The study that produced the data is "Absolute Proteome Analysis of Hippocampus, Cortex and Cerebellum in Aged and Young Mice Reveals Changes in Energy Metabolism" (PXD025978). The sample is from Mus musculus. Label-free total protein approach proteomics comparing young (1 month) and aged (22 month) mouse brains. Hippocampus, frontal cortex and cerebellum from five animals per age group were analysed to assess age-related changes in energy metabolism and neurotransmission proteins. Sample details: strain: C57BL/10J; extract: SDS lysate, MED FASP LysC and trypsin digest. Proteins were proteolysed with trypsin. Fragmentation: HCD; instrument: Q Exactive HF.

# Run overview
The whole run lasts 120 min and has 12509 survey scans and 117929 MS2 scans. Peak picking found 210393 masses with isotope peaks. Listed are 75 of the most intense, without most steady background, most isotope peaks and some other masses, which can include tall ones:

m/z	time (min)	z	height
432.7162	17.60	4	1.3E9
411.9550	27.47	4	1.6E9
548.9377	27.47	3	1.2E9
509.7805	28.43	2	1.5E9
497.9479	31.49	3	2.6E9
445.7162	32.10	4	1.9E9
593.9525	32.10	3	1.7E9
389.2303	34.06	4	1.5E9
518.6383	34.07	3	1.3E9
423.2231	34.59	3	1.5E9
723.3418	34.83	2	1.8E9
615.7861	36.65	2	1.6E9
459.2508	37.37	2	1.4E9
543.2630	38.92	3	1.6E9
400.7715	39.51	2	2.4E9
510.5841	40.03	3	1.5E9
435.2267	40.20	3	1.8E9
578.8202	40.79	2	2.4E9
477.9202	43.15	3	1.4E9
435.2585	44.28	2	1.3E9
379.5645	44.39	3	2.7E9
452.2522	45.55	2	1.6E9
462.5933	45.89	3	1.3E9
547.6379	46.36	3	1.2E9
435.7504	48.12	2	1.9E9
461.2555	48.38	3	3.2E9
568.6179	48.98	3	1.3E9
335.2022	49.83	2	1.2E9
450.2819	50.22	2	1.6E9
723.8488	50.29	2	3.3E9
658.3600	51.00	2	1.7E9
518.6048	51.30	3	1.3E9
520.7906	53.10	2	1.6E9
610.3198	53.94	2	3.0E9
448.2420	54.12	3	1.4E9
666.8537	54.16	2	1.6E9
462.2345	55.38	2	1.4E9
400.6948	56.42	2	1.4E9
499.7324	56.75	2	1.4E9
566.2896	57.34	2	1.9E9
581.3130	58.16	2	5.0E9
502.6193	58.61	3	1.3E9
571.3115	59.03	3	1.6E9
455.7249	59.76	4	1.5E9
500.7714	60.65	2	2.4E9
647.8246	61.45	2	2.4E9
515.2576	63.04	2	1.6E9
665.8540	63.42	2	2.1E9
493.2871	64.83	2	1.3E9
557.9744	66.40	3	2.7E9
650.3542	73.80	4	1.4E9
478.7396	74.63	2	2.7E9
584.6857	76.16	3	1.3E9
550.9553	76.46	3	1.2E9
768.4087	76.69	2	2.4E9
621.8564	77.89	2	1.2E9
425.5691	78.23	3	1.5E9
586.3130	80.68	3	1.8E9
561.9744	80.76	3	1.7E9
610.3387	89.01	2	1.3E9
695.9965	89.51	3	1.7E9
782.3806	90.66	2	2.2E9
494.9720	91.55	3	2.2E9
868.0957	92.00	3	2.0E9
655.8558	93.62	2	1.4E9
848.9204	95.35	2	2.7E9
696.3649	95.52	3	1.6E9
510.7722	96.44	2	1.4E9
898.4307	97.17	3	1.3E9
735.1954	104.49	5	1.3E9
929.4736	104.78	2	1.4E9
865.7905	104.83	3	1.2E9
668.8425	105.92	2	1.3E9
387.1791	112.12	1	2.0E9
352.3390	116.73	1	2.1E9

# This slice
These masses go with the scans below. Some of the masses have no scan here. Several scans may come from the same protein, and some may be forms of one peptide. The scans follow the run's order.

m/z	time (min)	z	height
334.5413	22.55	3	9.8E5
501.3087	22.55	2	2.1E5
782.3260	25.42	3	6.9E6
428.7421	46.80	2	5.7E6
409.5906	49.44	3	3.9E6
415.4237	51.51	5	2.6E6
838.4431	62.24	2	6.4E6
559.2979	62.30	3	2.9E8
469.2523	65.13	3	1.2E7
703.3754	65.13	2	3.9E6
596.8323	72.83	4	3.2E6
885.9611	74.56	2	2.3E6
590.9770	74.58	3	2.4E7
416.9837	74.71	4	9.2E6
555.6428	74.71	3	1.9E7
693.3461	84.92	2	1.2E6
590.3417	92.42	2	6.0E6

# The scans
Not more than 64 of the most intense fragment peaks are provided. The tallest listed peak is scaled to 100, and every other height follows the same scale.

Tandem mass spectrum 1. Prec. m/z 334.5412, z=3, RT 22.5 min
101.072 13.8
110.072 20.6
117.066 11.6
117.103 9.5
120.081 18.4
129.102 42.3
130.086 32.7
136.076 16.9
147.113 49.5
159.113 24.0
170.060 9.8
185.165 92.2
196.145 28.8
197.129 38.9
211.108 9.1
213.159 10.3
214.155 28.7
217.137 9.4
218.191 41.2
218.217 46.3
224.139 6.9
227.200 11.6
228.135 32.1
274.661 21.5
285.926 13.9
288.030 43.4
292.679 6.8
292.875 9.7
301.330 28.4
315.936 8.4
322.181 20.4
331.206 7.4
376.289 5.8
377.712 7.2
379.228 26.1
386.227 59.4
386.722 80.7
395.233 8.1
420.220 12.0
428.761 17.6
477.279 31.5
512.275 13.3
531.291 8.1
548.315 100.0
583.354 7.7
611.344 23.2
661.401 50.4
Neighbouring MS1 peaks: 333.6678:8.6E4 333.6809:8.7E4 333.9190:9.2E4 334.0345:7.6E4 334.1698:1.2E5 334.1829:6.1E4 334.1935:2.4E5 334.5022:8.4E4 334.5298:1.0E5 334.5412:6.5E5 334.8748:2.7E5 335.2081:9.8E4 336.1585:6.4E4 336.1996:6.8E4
Best match: LVQIASRSK, very high, 99%
Source protein: Heterogeneous nuclear ribonucleoprotein U-like protein 2 (Hnrnpul2, Q00PI9)
Labelled peaks: immonium Q (101.072); y1-H2O (129.102); y1-NH3 (130.086); y1 (147.113); a2 (185.165); b2 (213.159); int VQ (228.135); y5++ (274.661); y6++ (331.206); y7-H2O++ (386.227); y7-NH3++ (386.722); y7++ (395.233); y4 (477.279); y5-NH3 (531.291); y5 (548.315); y6 (661.401)

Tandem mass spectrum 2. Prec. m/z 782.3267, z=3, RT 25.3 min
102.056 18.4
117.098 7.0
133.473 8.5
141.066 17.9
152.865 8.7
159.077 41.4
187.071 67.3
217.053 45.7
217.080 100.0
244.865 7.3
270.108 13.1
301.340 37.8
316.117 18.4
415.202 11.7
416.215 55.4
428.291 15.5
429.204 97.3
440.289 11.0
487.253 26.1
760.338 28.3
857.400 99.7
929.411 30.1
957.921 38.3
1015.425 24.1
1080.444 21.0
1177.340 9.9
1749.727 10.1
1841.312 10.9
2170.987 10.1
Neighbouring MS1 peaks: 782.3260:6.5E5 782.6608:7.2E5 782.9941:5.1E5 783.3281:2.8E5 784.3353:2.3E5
Best match: GEEDGPEERSGDETPGSEAPGDK, high, 90%
Source protein: Heterogeneous nuclear ribonucleoprotein U-like protein 2 (Hnrnpul2, Q00PI9)
Labelled peaks: immonium E (102.056); a2 (159.077); b2 (187.071); int SE (217.080); int DGP (270.108); b3 (316.117); y4 (416.215); y9++ (429.204); y5 (487.253); y9 (857.400); y18++ (929.411); y19++ (957.921); y20++ (1015.425)

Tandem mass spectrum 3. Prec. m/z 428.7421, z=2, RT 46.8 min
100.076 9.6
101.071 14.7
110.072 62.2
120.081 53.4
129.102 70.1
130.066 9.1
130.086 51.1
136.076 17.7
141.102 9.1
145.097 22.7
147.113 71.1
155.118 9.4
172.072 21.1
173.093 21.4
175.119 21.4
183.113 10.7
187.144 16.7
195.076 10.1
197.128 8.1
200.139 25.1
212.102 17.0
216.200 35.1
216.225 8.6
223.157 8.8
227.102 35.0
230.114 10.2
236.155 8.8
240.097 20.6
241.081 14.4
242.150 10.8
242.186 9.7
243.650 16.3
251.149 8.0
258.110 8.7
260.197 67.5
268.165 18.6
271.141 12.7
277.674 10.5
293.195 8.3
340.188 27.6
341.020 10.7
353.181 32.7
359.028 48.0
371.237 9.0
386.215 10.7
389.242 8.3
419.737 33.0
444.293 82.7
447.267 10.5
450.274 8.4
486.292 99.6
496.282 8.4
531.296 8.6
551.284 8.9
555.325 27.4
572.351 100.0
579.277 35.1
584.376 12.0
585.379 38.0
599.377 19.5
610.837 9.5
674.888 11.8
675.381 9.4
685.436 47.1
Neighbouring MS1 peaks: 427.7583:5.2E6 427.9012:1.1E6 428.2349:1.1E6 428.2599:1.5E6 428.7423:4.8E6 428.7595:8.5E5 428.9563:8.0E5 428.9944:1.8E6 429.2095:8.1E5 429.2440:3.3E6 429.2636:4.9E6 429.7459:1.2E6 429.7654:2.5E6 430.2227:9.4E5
Best match: QELPELK, very high, 99%
Source protein: Glycerophosphocholine phosphodiesterase GPCPD1 (Gpcpd1, Q8C0L9)
Labelled peaks: a1 (101.071); y1-H2O (129.102); y1-NH3 (130.086); y1 (147.113); a2 (230.114); b2-H2O (240.097); b2-NH3 (241.081); y2-H2O (242.186); y4++ (243.650); b2 (258.110); y2 (260.197); int ELP (340.188); b3-H2O (353.181); y3 (389.242); p-H2O++ (419.737); y4 (486.292); b5-H2O (579.277); y5 (599.377)

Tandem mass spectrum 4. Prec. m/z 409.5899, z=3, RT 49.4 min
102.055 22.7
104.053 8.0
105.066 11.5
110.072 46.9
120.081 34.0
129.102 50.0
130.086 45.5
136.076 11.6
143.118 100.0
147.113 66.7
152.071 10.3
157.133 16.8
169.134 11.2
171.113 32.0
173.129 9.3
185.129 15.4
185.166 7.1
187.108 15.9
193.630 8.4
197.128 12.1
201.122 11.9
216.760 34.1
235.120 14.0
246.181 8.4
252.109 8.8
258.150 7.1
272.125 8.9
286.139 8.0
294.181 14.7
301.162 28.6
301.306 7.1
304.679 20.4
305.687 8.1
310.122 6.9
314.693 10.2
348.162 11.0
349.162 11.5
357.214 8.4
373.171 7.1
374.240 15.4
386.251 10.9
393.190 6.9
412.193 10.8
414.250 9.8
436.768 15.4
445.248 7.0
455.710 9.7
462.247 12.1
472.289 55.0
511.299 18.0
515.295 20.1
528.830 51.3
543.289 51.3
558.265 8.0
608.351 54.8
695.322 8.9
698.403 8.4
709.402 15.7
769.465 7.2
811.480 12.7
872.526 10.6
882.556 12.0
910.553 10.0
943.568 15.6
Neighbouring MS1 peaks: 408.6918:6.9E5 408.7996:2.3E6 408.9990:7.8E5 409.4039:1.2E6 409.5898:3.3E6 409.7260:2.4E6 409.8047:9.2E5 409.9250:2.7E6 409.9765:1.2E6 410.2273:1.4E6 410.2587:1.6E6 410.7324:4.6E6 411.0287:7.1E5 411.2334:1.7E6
Best match: AVIALNRGVSVK, high, 90%
Source protein: Glycerophosphocholine phosphodiesterase GPCPD1 (Gpcpd1, Q8C0L9)
Labelled peaks: y1-H2O (129.102); y1-NH3 (130.086); a2 (143.118); y1 (147.113); b2 (171.113); y2 (246.181); y6-NH3++ (314.693); y8++ (436.768); y9++ (472.289); y10++ (528.830); y8 (872.526); y9 (943.568)
Apparently also in the isolation window: GSRIELGDVTPHNIK (4+), giving b3 (301.162); y3 (374.240); y4 (511.299); b5 (543.289); y5 (608.351); y6 (709.402)

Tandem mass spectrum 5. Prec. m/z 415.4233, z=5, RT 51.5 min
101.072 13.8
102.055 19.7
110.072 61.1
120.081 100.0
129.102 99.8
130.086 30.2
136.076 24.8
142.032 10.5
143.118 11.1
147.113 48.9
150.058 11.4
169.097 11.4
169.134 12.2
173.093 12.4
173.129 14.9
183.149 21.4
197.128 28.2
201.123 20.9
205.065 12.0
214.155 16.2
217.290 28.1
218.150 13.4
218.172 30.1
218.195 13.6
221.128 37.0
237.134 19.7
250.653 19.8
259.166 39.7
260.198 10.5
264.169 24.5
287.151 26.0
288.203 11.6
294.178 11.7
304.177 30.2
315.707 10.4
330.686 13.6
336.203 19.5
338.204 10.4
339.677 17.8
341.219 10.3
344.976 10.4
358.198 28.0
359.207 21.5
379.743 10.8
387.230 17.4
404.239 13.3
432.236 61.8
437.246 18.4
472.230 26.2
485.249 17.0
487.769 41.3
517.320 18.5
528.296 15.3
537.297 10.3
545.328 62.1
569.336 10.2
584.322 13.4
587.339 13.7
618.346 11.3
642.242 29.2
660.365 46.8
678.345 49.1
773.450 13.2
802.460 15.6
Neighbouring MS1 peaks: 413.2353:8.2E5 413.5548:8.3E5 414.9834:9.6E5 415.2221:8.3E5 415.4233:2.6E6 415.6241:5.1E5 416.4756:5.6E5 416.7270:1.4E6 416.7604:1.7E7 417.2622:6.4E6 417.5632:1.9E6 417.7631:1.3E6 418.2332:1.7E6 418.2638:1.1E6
Best match: FRQLLSSHNTDLDELRK with an M+1 precursor, high, 90%
Source protein: TBC1 domain family, member 22B (Tbc1d22b, Q80VE5)
Labelled peaks: immonium Q (101.072); immonium E (102.055); immonium H (110.072); immonium F (120.081); y1-H2O (129.102); y1-NH3 (130.086); y1 (147.113); y4-H2O++ (264.169); b2-NH3 (287.151); b2 (304.177); y5++ (330.686); y6++ (387.230); a3 (404.239); b3 (432.236); y12+++ (472.230); b4-NH3 (528.296); y5 (660.365); y6 (773.450)

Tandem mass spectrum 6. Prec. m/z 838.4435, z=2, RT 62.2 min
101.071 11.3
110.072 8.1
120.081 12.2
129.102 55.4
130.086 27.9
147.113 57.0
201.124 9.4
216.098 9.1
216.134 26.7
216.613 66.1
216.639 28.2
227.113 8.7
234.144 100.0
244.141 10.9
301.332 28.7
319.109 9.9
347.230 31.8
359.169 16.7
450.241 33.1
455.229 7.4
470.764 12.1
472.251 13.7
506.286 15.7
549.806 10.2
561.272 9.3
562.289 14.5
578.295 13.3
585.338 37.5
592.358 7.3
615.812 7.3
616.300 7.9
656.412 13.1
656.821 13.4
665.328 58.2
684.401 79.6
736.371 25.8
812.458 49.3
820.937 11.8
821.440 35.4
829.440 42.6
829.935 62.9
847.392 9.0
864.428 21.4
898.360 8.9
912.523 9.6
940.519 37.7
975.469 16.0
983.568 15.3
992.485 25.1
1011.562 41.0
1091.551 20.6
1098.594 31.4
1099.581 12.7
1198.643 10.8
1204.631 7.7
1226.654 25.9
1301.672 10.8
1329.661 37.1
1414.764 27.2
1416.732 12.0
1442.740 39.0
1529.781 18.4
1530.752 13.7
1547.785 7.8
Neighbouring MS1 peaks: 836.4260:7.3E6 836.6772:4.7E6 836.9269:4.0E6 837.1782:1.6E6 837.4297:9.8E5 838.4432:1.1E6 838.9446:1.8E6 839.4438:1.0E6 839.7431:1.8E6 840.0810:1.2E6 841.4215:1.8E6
Best match: SRDLLVQQASQCLSK, very high, 99%
Source protein: Heterogeneous nuclear ribonucleoprotein U-like protein 2 (Hnrnpul2, Q00PI9)
Labelled peaks: immonium Q (101.071); y1-H2O (129.102); y1-NH3 (130.086); y1 (147.113); int LS (201.124); int SQ (216.098); y2-H2O (216.134); b2-NH3 (227.113); y2 (234.144); b2 (244.141); int SQC (319.109); y3 (347.230); b3 (359.169); y4 (450.241); b4-NH3 (455.229); b8++ (470.764); b4 (472.251); b9++ (506.286); b10++ (549.806); y5-NH3 (561.272); y5 (578.295); b5 (585.338); a6 (656.412); b12-NH3++ (656.821); y6 (665.328); b6 (684.401); y7 (736.371); b7 (812.458); p-H2O++ (829.440); p-NH3++ (829.935); y8-NH3 (847.392); y8 (864.428); a8 (912.523); b8 (940.519); y9-NH3 (975.469); a9 (983.568); y9 (992.485); b9 (1011.562); y10 (1091.551); b10 (1098.594); y11 (1204.631); b11 (1226.654); a12 (1301.672); b12 (1329.661); y13-H2O (1414.764); b13 (1442.740); b14 (1529.781)

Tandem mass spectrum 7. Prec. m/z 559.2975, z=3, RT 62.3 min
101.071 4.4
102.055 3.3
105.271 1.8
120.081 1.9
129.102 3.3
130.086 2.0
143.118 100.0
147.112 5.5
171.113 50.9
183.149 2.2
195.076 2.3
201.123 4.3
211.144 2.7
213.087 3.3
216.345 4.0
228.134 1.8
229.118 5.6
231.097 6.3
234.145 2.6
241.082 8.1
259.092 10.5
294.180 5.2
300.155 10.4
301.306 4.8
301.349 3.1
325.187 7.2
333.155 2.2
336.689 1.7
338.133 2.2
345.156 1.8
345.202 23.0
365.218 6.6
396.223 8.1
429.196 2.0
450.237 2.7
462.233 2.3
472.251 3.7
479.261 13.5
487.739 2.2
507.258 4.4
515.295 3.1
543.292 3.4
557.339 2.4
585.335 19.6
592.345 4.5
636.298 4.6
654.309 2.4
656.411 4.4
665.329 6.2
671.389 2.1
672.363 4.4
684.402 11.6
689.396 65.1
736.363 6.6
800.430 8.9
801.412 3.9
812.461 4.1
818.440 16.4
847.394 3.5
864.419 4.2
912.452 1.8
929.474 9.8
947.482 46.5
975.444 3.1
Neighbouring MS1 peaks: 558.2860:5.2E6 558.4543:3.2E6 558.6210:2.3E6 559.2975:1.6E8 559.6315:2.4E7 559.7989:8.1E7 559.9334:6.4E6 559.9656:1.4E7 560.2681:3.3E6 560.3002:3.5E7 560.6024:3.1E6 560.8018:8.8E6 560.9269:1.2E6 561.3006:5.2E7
Same neutral mass as scan 6, at another charge and at about the same time. The peaks in common include scan 6's b6, b7, y1, y2, y4, y6, y7 and y8.
Best match: SRDLLVQQASQCLSK, high, 90%
Source protein: Heterogeneous nuclear ribonucleoprotein U-like protein 2 (Hnrnpul2, Q00PI9)
Labelled peaks: immonium Q (101.071); y1-H2O (129.102); y1-NH3 (130.086); y1 (147.112); y2 (234.145); y4 (450.237); b4 (472.251); y9-H2O++ (487.739); a5 (557.339); b5 (585.335); a6 (656.411); y6 (665.329); b6 (684.402); y7 (736.363); b7 (812.461); y8-NH3 (847.394); y8 (864.419)

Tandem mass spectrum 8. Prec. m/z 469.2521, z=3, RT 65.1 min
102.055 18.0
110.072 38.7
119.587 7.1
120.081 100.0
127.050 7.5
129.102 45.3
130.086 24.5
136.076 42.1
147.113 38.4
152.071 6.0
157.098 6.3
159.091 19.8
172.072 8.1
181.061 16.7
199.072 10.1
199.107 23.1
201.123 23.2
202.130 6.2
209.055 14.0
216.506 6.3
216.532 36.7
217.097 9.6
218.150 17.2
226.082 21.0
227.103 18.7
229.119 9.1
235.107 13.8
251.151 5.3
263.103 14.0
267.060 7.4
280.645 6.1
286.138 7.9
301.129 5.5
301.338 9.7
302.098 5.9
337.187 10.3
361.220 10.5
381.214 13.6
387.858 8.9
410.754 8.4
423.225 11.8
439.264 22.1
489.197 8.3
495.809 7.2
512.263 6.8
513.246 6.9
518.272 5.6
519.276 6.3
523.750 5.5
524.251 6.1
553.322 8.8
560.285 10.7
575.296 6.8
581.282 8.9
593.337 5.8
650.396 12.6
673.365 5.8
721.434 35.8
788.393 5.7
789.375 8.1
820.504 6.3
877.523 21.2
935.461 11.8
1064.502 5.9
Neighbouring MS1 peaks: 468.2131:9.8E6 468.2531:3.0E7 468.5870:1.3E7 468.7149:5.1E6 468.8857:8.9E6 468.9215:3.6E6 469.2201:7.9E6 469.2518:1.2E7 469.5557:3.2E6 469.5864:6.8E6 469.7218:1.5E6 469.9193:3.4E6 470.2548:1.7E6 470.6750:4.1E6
Best match: NGEDLGVAFRISK, very high, 99%
Source protein: Heterogeneous nuclear ribonucleoprotein U-like protein 2 (Hnrnpul2, Q00PI9)
Labelled peaks: immonium E (102.055); immonium F (120.081); y1-H2O (129.102); y1-NH3 (130.086); y1 (147.113); b2 (172.072); int DLG (286.138); int GED (302.098); y6++ (361.220); y7++ (410.754); y8++ (439.264); y9++ (495.809); y10++ (553.322); y5 (650.396); y6 (721.434); y7 (820.504); y8 (877.523)

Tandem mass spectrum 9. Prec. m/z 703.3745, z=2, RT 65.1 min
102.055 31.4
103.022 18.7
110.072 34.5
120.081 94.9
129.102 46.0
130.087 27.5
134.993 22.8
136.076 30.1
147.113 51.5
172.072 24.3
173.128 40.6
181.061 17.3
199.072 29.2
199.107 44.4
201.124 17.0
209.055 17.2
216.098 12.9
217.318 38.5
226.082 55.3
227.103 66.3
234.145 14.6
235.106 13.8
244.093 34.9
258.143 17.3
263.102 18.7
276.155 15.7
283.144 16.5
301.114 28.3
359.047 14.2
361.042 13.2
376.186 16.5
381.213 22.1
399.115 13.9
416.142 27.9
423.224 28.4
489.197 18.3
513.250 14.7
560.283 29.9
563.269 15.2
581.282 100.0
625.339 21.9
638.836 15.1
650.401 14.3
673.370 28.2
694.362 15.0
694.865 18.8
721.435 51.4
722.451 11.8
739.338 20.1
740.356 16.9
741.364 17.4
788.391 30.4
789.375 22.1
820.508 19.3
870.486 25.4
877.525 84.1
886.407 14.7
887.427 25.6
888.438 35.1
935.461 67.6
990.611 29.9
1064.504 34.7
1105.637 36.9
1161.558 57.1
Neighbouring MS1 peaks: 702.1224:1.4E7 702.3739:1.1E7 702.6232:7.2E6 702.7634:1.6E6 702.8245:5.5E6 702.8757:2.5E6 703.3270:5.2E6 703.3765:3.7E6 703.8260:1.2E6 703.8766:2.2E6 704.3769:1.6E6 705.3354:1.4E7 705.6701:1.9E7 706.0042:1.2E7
The same neutral mass as scan 8, at another charge and at about the same time. Recurring here: that scan's b2, y1, y5, y6, y7 and y8.
Best match: NGEDLGVAFRISK, very high, 99%
Source protein: Heterogeneous nuclear ribonucleoprotein U-like protein 2 (Hnrnpul2, Q00PI9)
Labelled peaks: immonium E (102.055); immonium F (120.081); y1-H2O (129.102); y1-NH3 (130.087); y1 (147.113); b2 (172.072); y2 (234.145); b3 (301.114); b4-NH3 (399.115); b4 (416.142); y5 (650.401); p-NH3++ (694.865); y6 (721.435); y7 (820.508); y8 (877.525); y9 (990.611); y10 (1105.637)

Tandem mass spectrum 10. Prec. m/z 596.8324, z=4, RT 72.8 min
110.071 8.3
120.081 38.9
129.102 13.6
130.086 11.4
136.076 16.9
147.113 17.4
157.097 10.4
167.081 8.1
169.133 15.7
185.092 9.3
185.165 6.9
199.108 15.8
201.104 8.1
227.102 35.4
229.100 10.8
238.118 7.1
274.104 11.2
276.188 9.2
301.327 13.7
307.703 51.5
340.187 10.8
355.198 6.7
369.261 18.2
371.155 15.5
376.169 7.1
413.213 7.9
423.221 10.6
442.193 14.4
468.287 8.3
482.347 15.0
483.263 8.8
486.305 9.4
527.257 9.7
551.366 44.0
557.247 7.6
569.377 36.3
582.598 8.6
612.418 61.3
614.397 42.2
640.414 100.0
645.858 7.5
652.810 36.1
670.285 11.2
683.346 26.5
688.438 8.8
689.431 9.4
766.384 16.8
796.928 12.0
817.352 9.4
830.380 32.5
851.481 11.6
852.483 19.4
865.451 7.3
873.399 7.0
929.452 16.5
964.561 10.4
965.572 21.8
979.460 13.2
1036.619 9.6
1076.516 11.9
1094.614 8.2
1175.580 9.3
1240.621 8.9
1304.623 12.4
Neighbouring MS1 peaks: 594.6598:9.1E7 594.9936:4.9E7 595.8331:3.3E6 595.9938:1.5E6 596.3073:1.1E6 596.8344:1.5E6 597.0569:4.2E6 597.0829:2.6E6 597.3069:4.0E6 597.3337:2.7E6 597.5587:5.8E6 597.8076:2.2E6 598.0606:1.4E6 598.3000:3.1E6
Best match: LPGSIQPVYGAQHPPLDPRLTK, high, 90%
Source protein: TBC1 domain family, member 22B (Tbc1d22b, Q80VE5)
Labelled peaks: immonium H (110.071); y1-H2O (129.102); y1-NH3 (130.086); immonium Y (136.076); y1 (147.113); y5++ (307.703); b4 (355.198); b5 (468.287); y5 (614.397); y14++ (796.928); y9 (1036.619)

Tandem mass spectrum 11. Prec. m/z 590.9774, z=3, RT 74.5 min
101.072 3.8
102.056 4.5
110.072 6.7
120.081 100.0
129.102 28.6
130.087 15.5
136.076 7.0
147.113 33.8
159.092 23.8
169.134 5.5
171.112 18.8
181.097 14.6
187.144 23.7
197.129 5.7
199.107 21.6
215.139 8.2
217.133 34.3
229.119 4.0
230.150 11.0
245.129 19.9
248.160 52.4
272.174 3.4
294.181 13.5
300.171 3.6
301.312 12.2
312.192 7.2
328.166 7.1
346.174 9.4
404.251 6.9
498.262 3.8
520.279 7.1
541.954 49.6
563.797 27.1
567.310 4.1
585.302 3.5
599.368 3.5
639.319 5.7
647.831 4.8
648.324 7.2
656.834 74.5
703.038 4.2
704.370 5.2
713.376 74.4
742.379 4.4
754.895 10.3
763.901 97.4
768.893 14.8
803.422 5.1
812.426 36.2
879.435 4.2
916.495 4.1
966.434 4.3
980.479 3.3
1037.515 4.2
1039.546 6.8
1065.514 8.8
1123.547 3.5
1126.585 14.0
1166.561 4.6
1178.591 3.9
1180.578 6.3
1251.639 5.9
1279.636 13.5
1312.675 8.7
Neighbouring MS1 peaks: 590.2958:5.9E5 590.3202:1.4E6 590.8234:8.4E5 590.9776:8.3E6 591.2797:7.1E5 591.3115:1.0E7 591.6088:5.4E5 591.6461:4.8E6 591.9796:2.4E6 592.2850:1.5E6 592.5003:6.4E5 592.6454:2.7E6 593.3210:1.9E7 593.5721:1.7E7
Best match: FPTLWSGARSTYGVTK, very high, 99%
Source protein: Heterogeneous nuclear ribonucleoprotein U-like protein 2 (Hnrnpul2, Q00PI9)
Labelled peaks: immonium F (120.081); y1-H2O (129.102); y1-NH3 (130.087); immonium Y (136.076); y1 (147.113); immonium W (159.092); int PT-CO (171.112); int PT-H2O (181.097); int TL-CO (187.144); int TL-H2O (197.129); int PT (199.107); int TL (215.139); a2 (217.133); y2-H2O (230.150); b2 (245.129); y2 (248.160); int LW-CO (272.174); int PTL-H2O (294.181); int LW (300.171); int PTL (312.192); b3-H2O (328.166); b3 (346.174); y4 (404.251); y10++ (520.279); y15+++ (541.954); y11++ (563.797); y5 (567.310); p-NH3+++ (585.302); y12-H2O++ (647.831); y12-NH3++ (648.324); y12++ (656.834); y13-H2O++ (704.370); y13++ (713.376); y14-H2O++ (754.895); y14++ (763.901); y15-H2O++ (803.422); y15++ (812.426); y10 (1039.546); y11 (1126.585); y12 (1312.675)

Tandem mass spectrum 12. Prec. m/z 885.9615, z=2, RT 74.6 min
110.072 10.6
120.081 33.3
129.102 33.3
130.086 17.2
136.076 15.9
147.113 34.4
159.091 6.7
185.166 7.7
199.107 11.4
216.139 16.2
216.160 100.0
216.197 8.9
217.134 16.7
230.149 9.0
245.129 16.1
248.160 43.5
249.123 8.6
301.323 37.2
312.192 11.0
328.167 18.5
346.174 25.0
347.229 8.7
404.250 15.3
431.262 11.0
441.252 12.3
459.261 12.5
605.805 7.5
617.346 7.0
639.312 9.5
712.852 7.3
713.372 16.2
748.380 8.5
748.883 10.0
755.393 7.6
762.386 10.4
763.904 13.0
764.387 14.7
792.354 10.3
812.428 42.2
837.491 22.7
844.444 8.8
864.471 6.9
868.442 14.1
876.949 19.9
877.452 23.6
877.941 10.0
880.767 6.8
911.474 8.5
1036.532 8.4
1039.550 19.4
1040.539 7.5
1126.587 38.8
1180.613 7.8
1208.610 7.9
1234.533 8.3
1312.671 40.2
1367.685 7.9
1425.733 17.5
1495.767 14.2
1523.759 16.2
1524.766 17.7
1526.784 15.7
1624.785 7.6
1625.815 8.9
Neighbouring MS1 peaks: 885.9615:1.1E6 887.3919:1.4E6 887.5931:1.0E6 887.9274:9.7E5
The same neutral mass as scan 11, in a different charge state and at about the same time. Shared peaks include scan 11's y2, y4, y10, y11, y12, y13++, y14++ and y15++.
Best match: FPTLWSGARSTYGVTK, very high, 99%
Source protein: Heterogeneous nuclear ribonucleoprotein U-like protein 2 (Hnrnpul2, Q00PI9)
Labelled peaks: immonium F (120.081); y1-H2O (129.102); y1-NH3 (130.086); immonium Y (136.076); y1 (147.113); immonium W (159.091); int PT (199.107); a2 (217.134); y2-H2O (230.149); b2 (245.129); y2 (248.160); int PTL (312.192); b3-H2O (328.167); b3 (346.174); y3 (347.229); y4 (404.250); b4-H2O (441.252); b4 (459.261); b13++ (712.852); y13++ (713.372); y7 (755.393); b14++ (762.386); y14++ (763.904); y15++ (812.428); p-H2O++ (876.949); p-NH3++ (877.452); y10 (1039.550); y11 (1126.587); y12 (1312.671); b12 (1367.685); y13 (1425.733); a14 (1495.767); b14 (1523.759); b14 13C (1524.766); y14 (1526.784)

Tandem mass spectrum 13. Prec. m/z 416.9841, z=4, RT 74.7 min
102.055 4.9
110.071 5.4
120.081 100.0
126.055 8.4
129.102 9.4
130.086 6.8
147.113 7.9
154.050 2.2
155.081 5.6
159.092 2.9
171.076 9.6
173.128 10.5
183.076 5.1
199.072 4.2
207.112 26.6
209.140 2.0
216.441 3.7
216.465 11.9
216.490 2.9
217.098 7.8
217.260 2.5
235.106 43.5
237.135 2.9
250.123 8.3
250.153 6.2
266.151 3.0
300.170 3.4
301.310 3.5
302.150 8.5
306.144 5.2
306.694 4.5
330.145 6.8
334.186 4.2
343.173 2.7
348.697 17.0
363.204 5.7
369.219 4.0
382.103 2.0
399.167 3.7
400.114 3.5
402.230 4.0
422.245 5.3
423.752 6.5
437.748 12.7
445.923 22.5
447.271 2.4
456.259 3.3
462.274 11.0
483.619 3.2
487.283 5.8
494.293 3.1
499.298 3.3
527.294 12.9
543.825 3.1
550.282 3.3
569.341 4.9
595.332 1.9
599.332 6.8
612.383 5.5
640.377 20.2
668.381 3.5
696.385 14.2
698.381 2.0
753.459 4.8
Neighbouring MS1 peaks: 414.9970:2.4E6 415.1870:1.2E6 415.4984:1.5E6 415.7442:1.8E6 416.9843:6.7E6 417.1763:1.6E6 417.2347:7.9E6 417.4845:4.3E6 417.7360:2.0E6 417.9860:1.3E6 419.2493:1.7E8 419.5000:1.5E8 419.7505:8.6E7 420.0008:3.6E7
Best match: ESLADRALLPHVLCK, very high, 99%
Source protein: Heterogeneous nuclear ribonucleoprotein U-like protein 2 (Hnrnpul2, Q00PI9)
Labelled peaks: a1 (102.055); immonium H (110.071); y1-H2O (129.102); y1-NH3 (130.086); y1 (147.113); b2-H2O (199.072); y2 (250.123); y5++ (300.170); int PHV (334.186); int ADR (343.173); y6++ (348.697); y3 (363.204); y11+++ (422.245); y12+++ (445.923); int LPHV (447.271); int LADR (456.259); y4 (462.274); y13+++ (483.619); int PHVLC (550.282); y5 (599.332); y12++ (668.381); y6 (696.385)

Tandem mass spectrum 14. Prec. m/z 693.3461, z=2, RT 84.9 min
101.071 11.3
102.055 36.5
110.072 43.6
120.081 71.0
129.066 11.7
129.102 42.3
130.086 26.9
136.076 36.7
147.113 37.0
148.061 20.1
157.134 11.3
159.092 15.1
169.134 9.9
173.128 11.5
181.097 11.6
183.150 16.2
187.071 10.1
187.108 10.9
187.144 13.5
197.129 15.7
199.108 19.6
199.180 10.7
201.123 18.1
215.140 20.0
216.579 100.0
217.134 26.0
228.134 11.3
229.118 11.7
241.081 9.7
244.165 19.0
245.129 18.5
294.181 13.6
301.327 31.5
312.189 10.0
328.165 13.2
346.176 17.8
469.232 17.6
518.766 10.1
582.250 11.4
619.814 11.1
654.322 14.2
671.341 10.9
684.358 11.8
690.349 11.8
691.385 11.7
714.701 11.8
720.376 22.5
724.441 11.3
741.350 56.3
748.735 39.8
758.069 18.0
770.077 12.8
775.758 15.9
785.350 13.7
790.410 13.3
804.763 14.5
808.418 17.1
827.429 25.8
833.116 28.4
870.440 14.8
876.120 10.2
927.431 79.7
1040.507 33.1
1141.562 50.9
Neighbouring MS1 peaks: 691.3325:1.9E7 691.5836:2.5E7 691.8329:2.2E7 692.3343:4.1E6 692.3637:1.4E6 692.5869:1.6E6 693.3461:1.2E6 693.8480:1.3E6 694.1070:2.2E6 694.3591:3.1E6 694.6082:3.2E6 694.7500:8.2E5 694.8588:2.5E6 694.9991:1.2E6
Compared with scan 12, the neutral mass is about 385.23 Da lighter. The peaks in common include that scan's b2 and b3. Moved by the same mass: scan 12's y10 to 654.322 (y6 here), y11 to 741.350 (y7 here), y12 to 927.431 (y8 here), y13 to 1040.507 (y9 here), y14 to 1141.562 (y10 here).
Best match: FPTLWSGARSTY, very high, 99%
Source protein: Heterogeneous nuclear ribonucleoprotein U-like protein 2 (Hnrnpul2, Q00PI9)
Labelled peaks: immonium F (120.081); immonium Y (136.076); immonium W (159.092); a2 (217.134); b2 (245.129); int PTL-H2O (294.181); int PTL (312.189); b3-H2O (328.165); b3 (346.176); y11++ (619.814); y6 (654.322); y7 (741.350); y8 (927.431); y9 (1040.507); y10 (1141.562)

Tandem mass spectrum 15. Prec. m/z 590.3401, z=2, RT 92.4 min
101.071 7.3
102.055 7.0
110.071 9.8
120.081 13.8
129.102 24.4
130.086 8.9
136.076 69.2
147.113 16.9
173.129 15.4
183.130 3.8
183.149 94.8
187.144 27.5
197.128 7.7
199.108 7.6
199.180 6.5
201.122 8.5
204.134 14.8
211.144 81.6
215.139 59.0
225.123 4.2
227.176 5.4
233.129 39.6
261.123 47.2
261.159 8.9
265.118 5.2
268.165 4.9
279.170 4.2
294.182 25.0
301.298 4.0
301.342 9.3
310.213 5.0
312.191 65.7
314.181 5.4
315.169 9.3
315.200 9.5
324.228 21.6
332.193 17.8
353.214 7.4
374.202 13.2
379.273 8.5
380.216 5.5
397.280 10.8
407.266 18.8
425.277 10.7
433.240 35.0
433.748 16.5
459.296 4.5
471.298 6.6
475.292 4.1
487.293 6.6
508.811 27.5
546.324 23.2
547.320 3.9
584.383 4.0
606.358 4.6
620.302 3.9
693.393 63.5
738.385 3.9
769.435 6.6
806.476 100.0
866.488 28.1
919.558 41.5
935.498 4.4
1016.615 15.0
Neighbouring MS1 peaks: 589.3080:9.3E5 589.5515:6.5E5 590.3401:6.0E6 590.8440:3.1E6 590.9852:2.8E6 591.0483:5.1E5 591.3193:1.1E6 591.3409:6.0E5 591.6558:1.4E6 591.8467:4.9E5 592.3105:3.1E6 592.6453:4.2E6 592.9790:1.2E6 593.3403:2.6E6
Best match: YPILFLTQGK, very high, 99%
Source protein: Glycerophosphocholine phosphodiesterase GPCPD1 (Gpcpd1, Q8C0L9)
Labelled peaks: immonium Q (101.071); immonium F (120.081); y1-H2O (129.102); y1-NH3 (130.086); immonium Y (136.076); y1 (147.113); int PI-CO (183.149); int LT-CO (187.144); int LT-H2O (197.128); int IL-CO (199.180); y2 (204.134); int PI (211.144); int LT (215.139); int IL (227.176); a2 (233.129); b2 (261.123); int LF (261.159); y3-H2O (314.181); y3-NH3 (315.169); int PIL (324.228); y3 (332.193); y4 (433.240); a4 (459.296); int PILF (471.298); int LFLT (475.292); b4 (487.293); y9++ (508.811); y5 (546.324); int PILFL (584.383); y6 (693.393); y7 (806.476); y8 (919.558); y9 (1016.615)

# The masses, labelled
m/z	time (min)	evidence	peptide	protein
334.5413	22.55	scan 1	LVQIASRSK	Hnrnpul2
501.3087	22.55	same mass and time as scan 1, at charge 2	LVQIASRSK	Hnrnpul2
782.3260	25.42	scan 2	GEEDGPEERSGDETPGSEAPGDK	Hnrnpul2
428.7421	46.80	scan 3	QELPELK	Gpcpd1
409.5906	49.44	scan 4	AVIALNRGVSVK	Gpcpd1
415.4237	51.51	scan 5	FRQLLSSHNTDLDELRK with an M+1 precursor	Tbc1d22b
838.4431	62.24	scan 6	SRDLLVQQASQCLSK	Hnrnpul2
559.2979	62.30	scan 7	SRDLLVQQASQCLSK	Hnrnpul2
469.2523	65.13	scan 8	NGEDLGVAFRISK	Hnrnpul2
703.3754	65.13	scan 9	NGEDLGVAFRISK	Hnrnpul2
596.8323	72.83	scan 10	LPGSIQPVYGAQHPPLDPRLTK	Tbc1d22b
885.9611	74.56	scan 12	FPTLWSGARSTYGVTK	Hnrnpul2
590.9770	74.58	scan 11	FPTLWSGARSTYGVTK	Hnrnpul2
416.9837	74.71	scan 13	ESLADRALLPHVLCK	Hnrnpul2
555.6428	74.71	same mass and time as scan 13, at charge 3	ESLADRALLPHVLCK	Hnrnpul2
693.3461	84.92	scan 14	FPTLWSGARSTY	Hnrnpul2
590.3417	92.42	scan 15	YPILFLTQGK	Gpcpd1

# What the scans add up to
- Scans 1, 2, 6, 7, 8, 9, 11, 12, 13 and 14: 7 peptides of Heterogeneous nuclear ribonucleoprotein U-like protein 2 (Hnrnpul2, Q00PI9). These scans cover residues 150-172, 272-287, 377-404 and 505-528 of its 745 residues.
- Scans 3, 4 and 15: 3 peptides of Glycerophosphocholine phosphodiesterase GPCPD1 (Gpcpd1, Q8C0L9). These scans cover residues 54-65, 522-531 and 635-641 of its 675 residues.
- Scans 5 and 10: 2 peptides of TBC1 domain family, member 22B (Tbc1d22b, Q80VE5). These scans cover residues 16-37 and 189-205 of its 505 residues.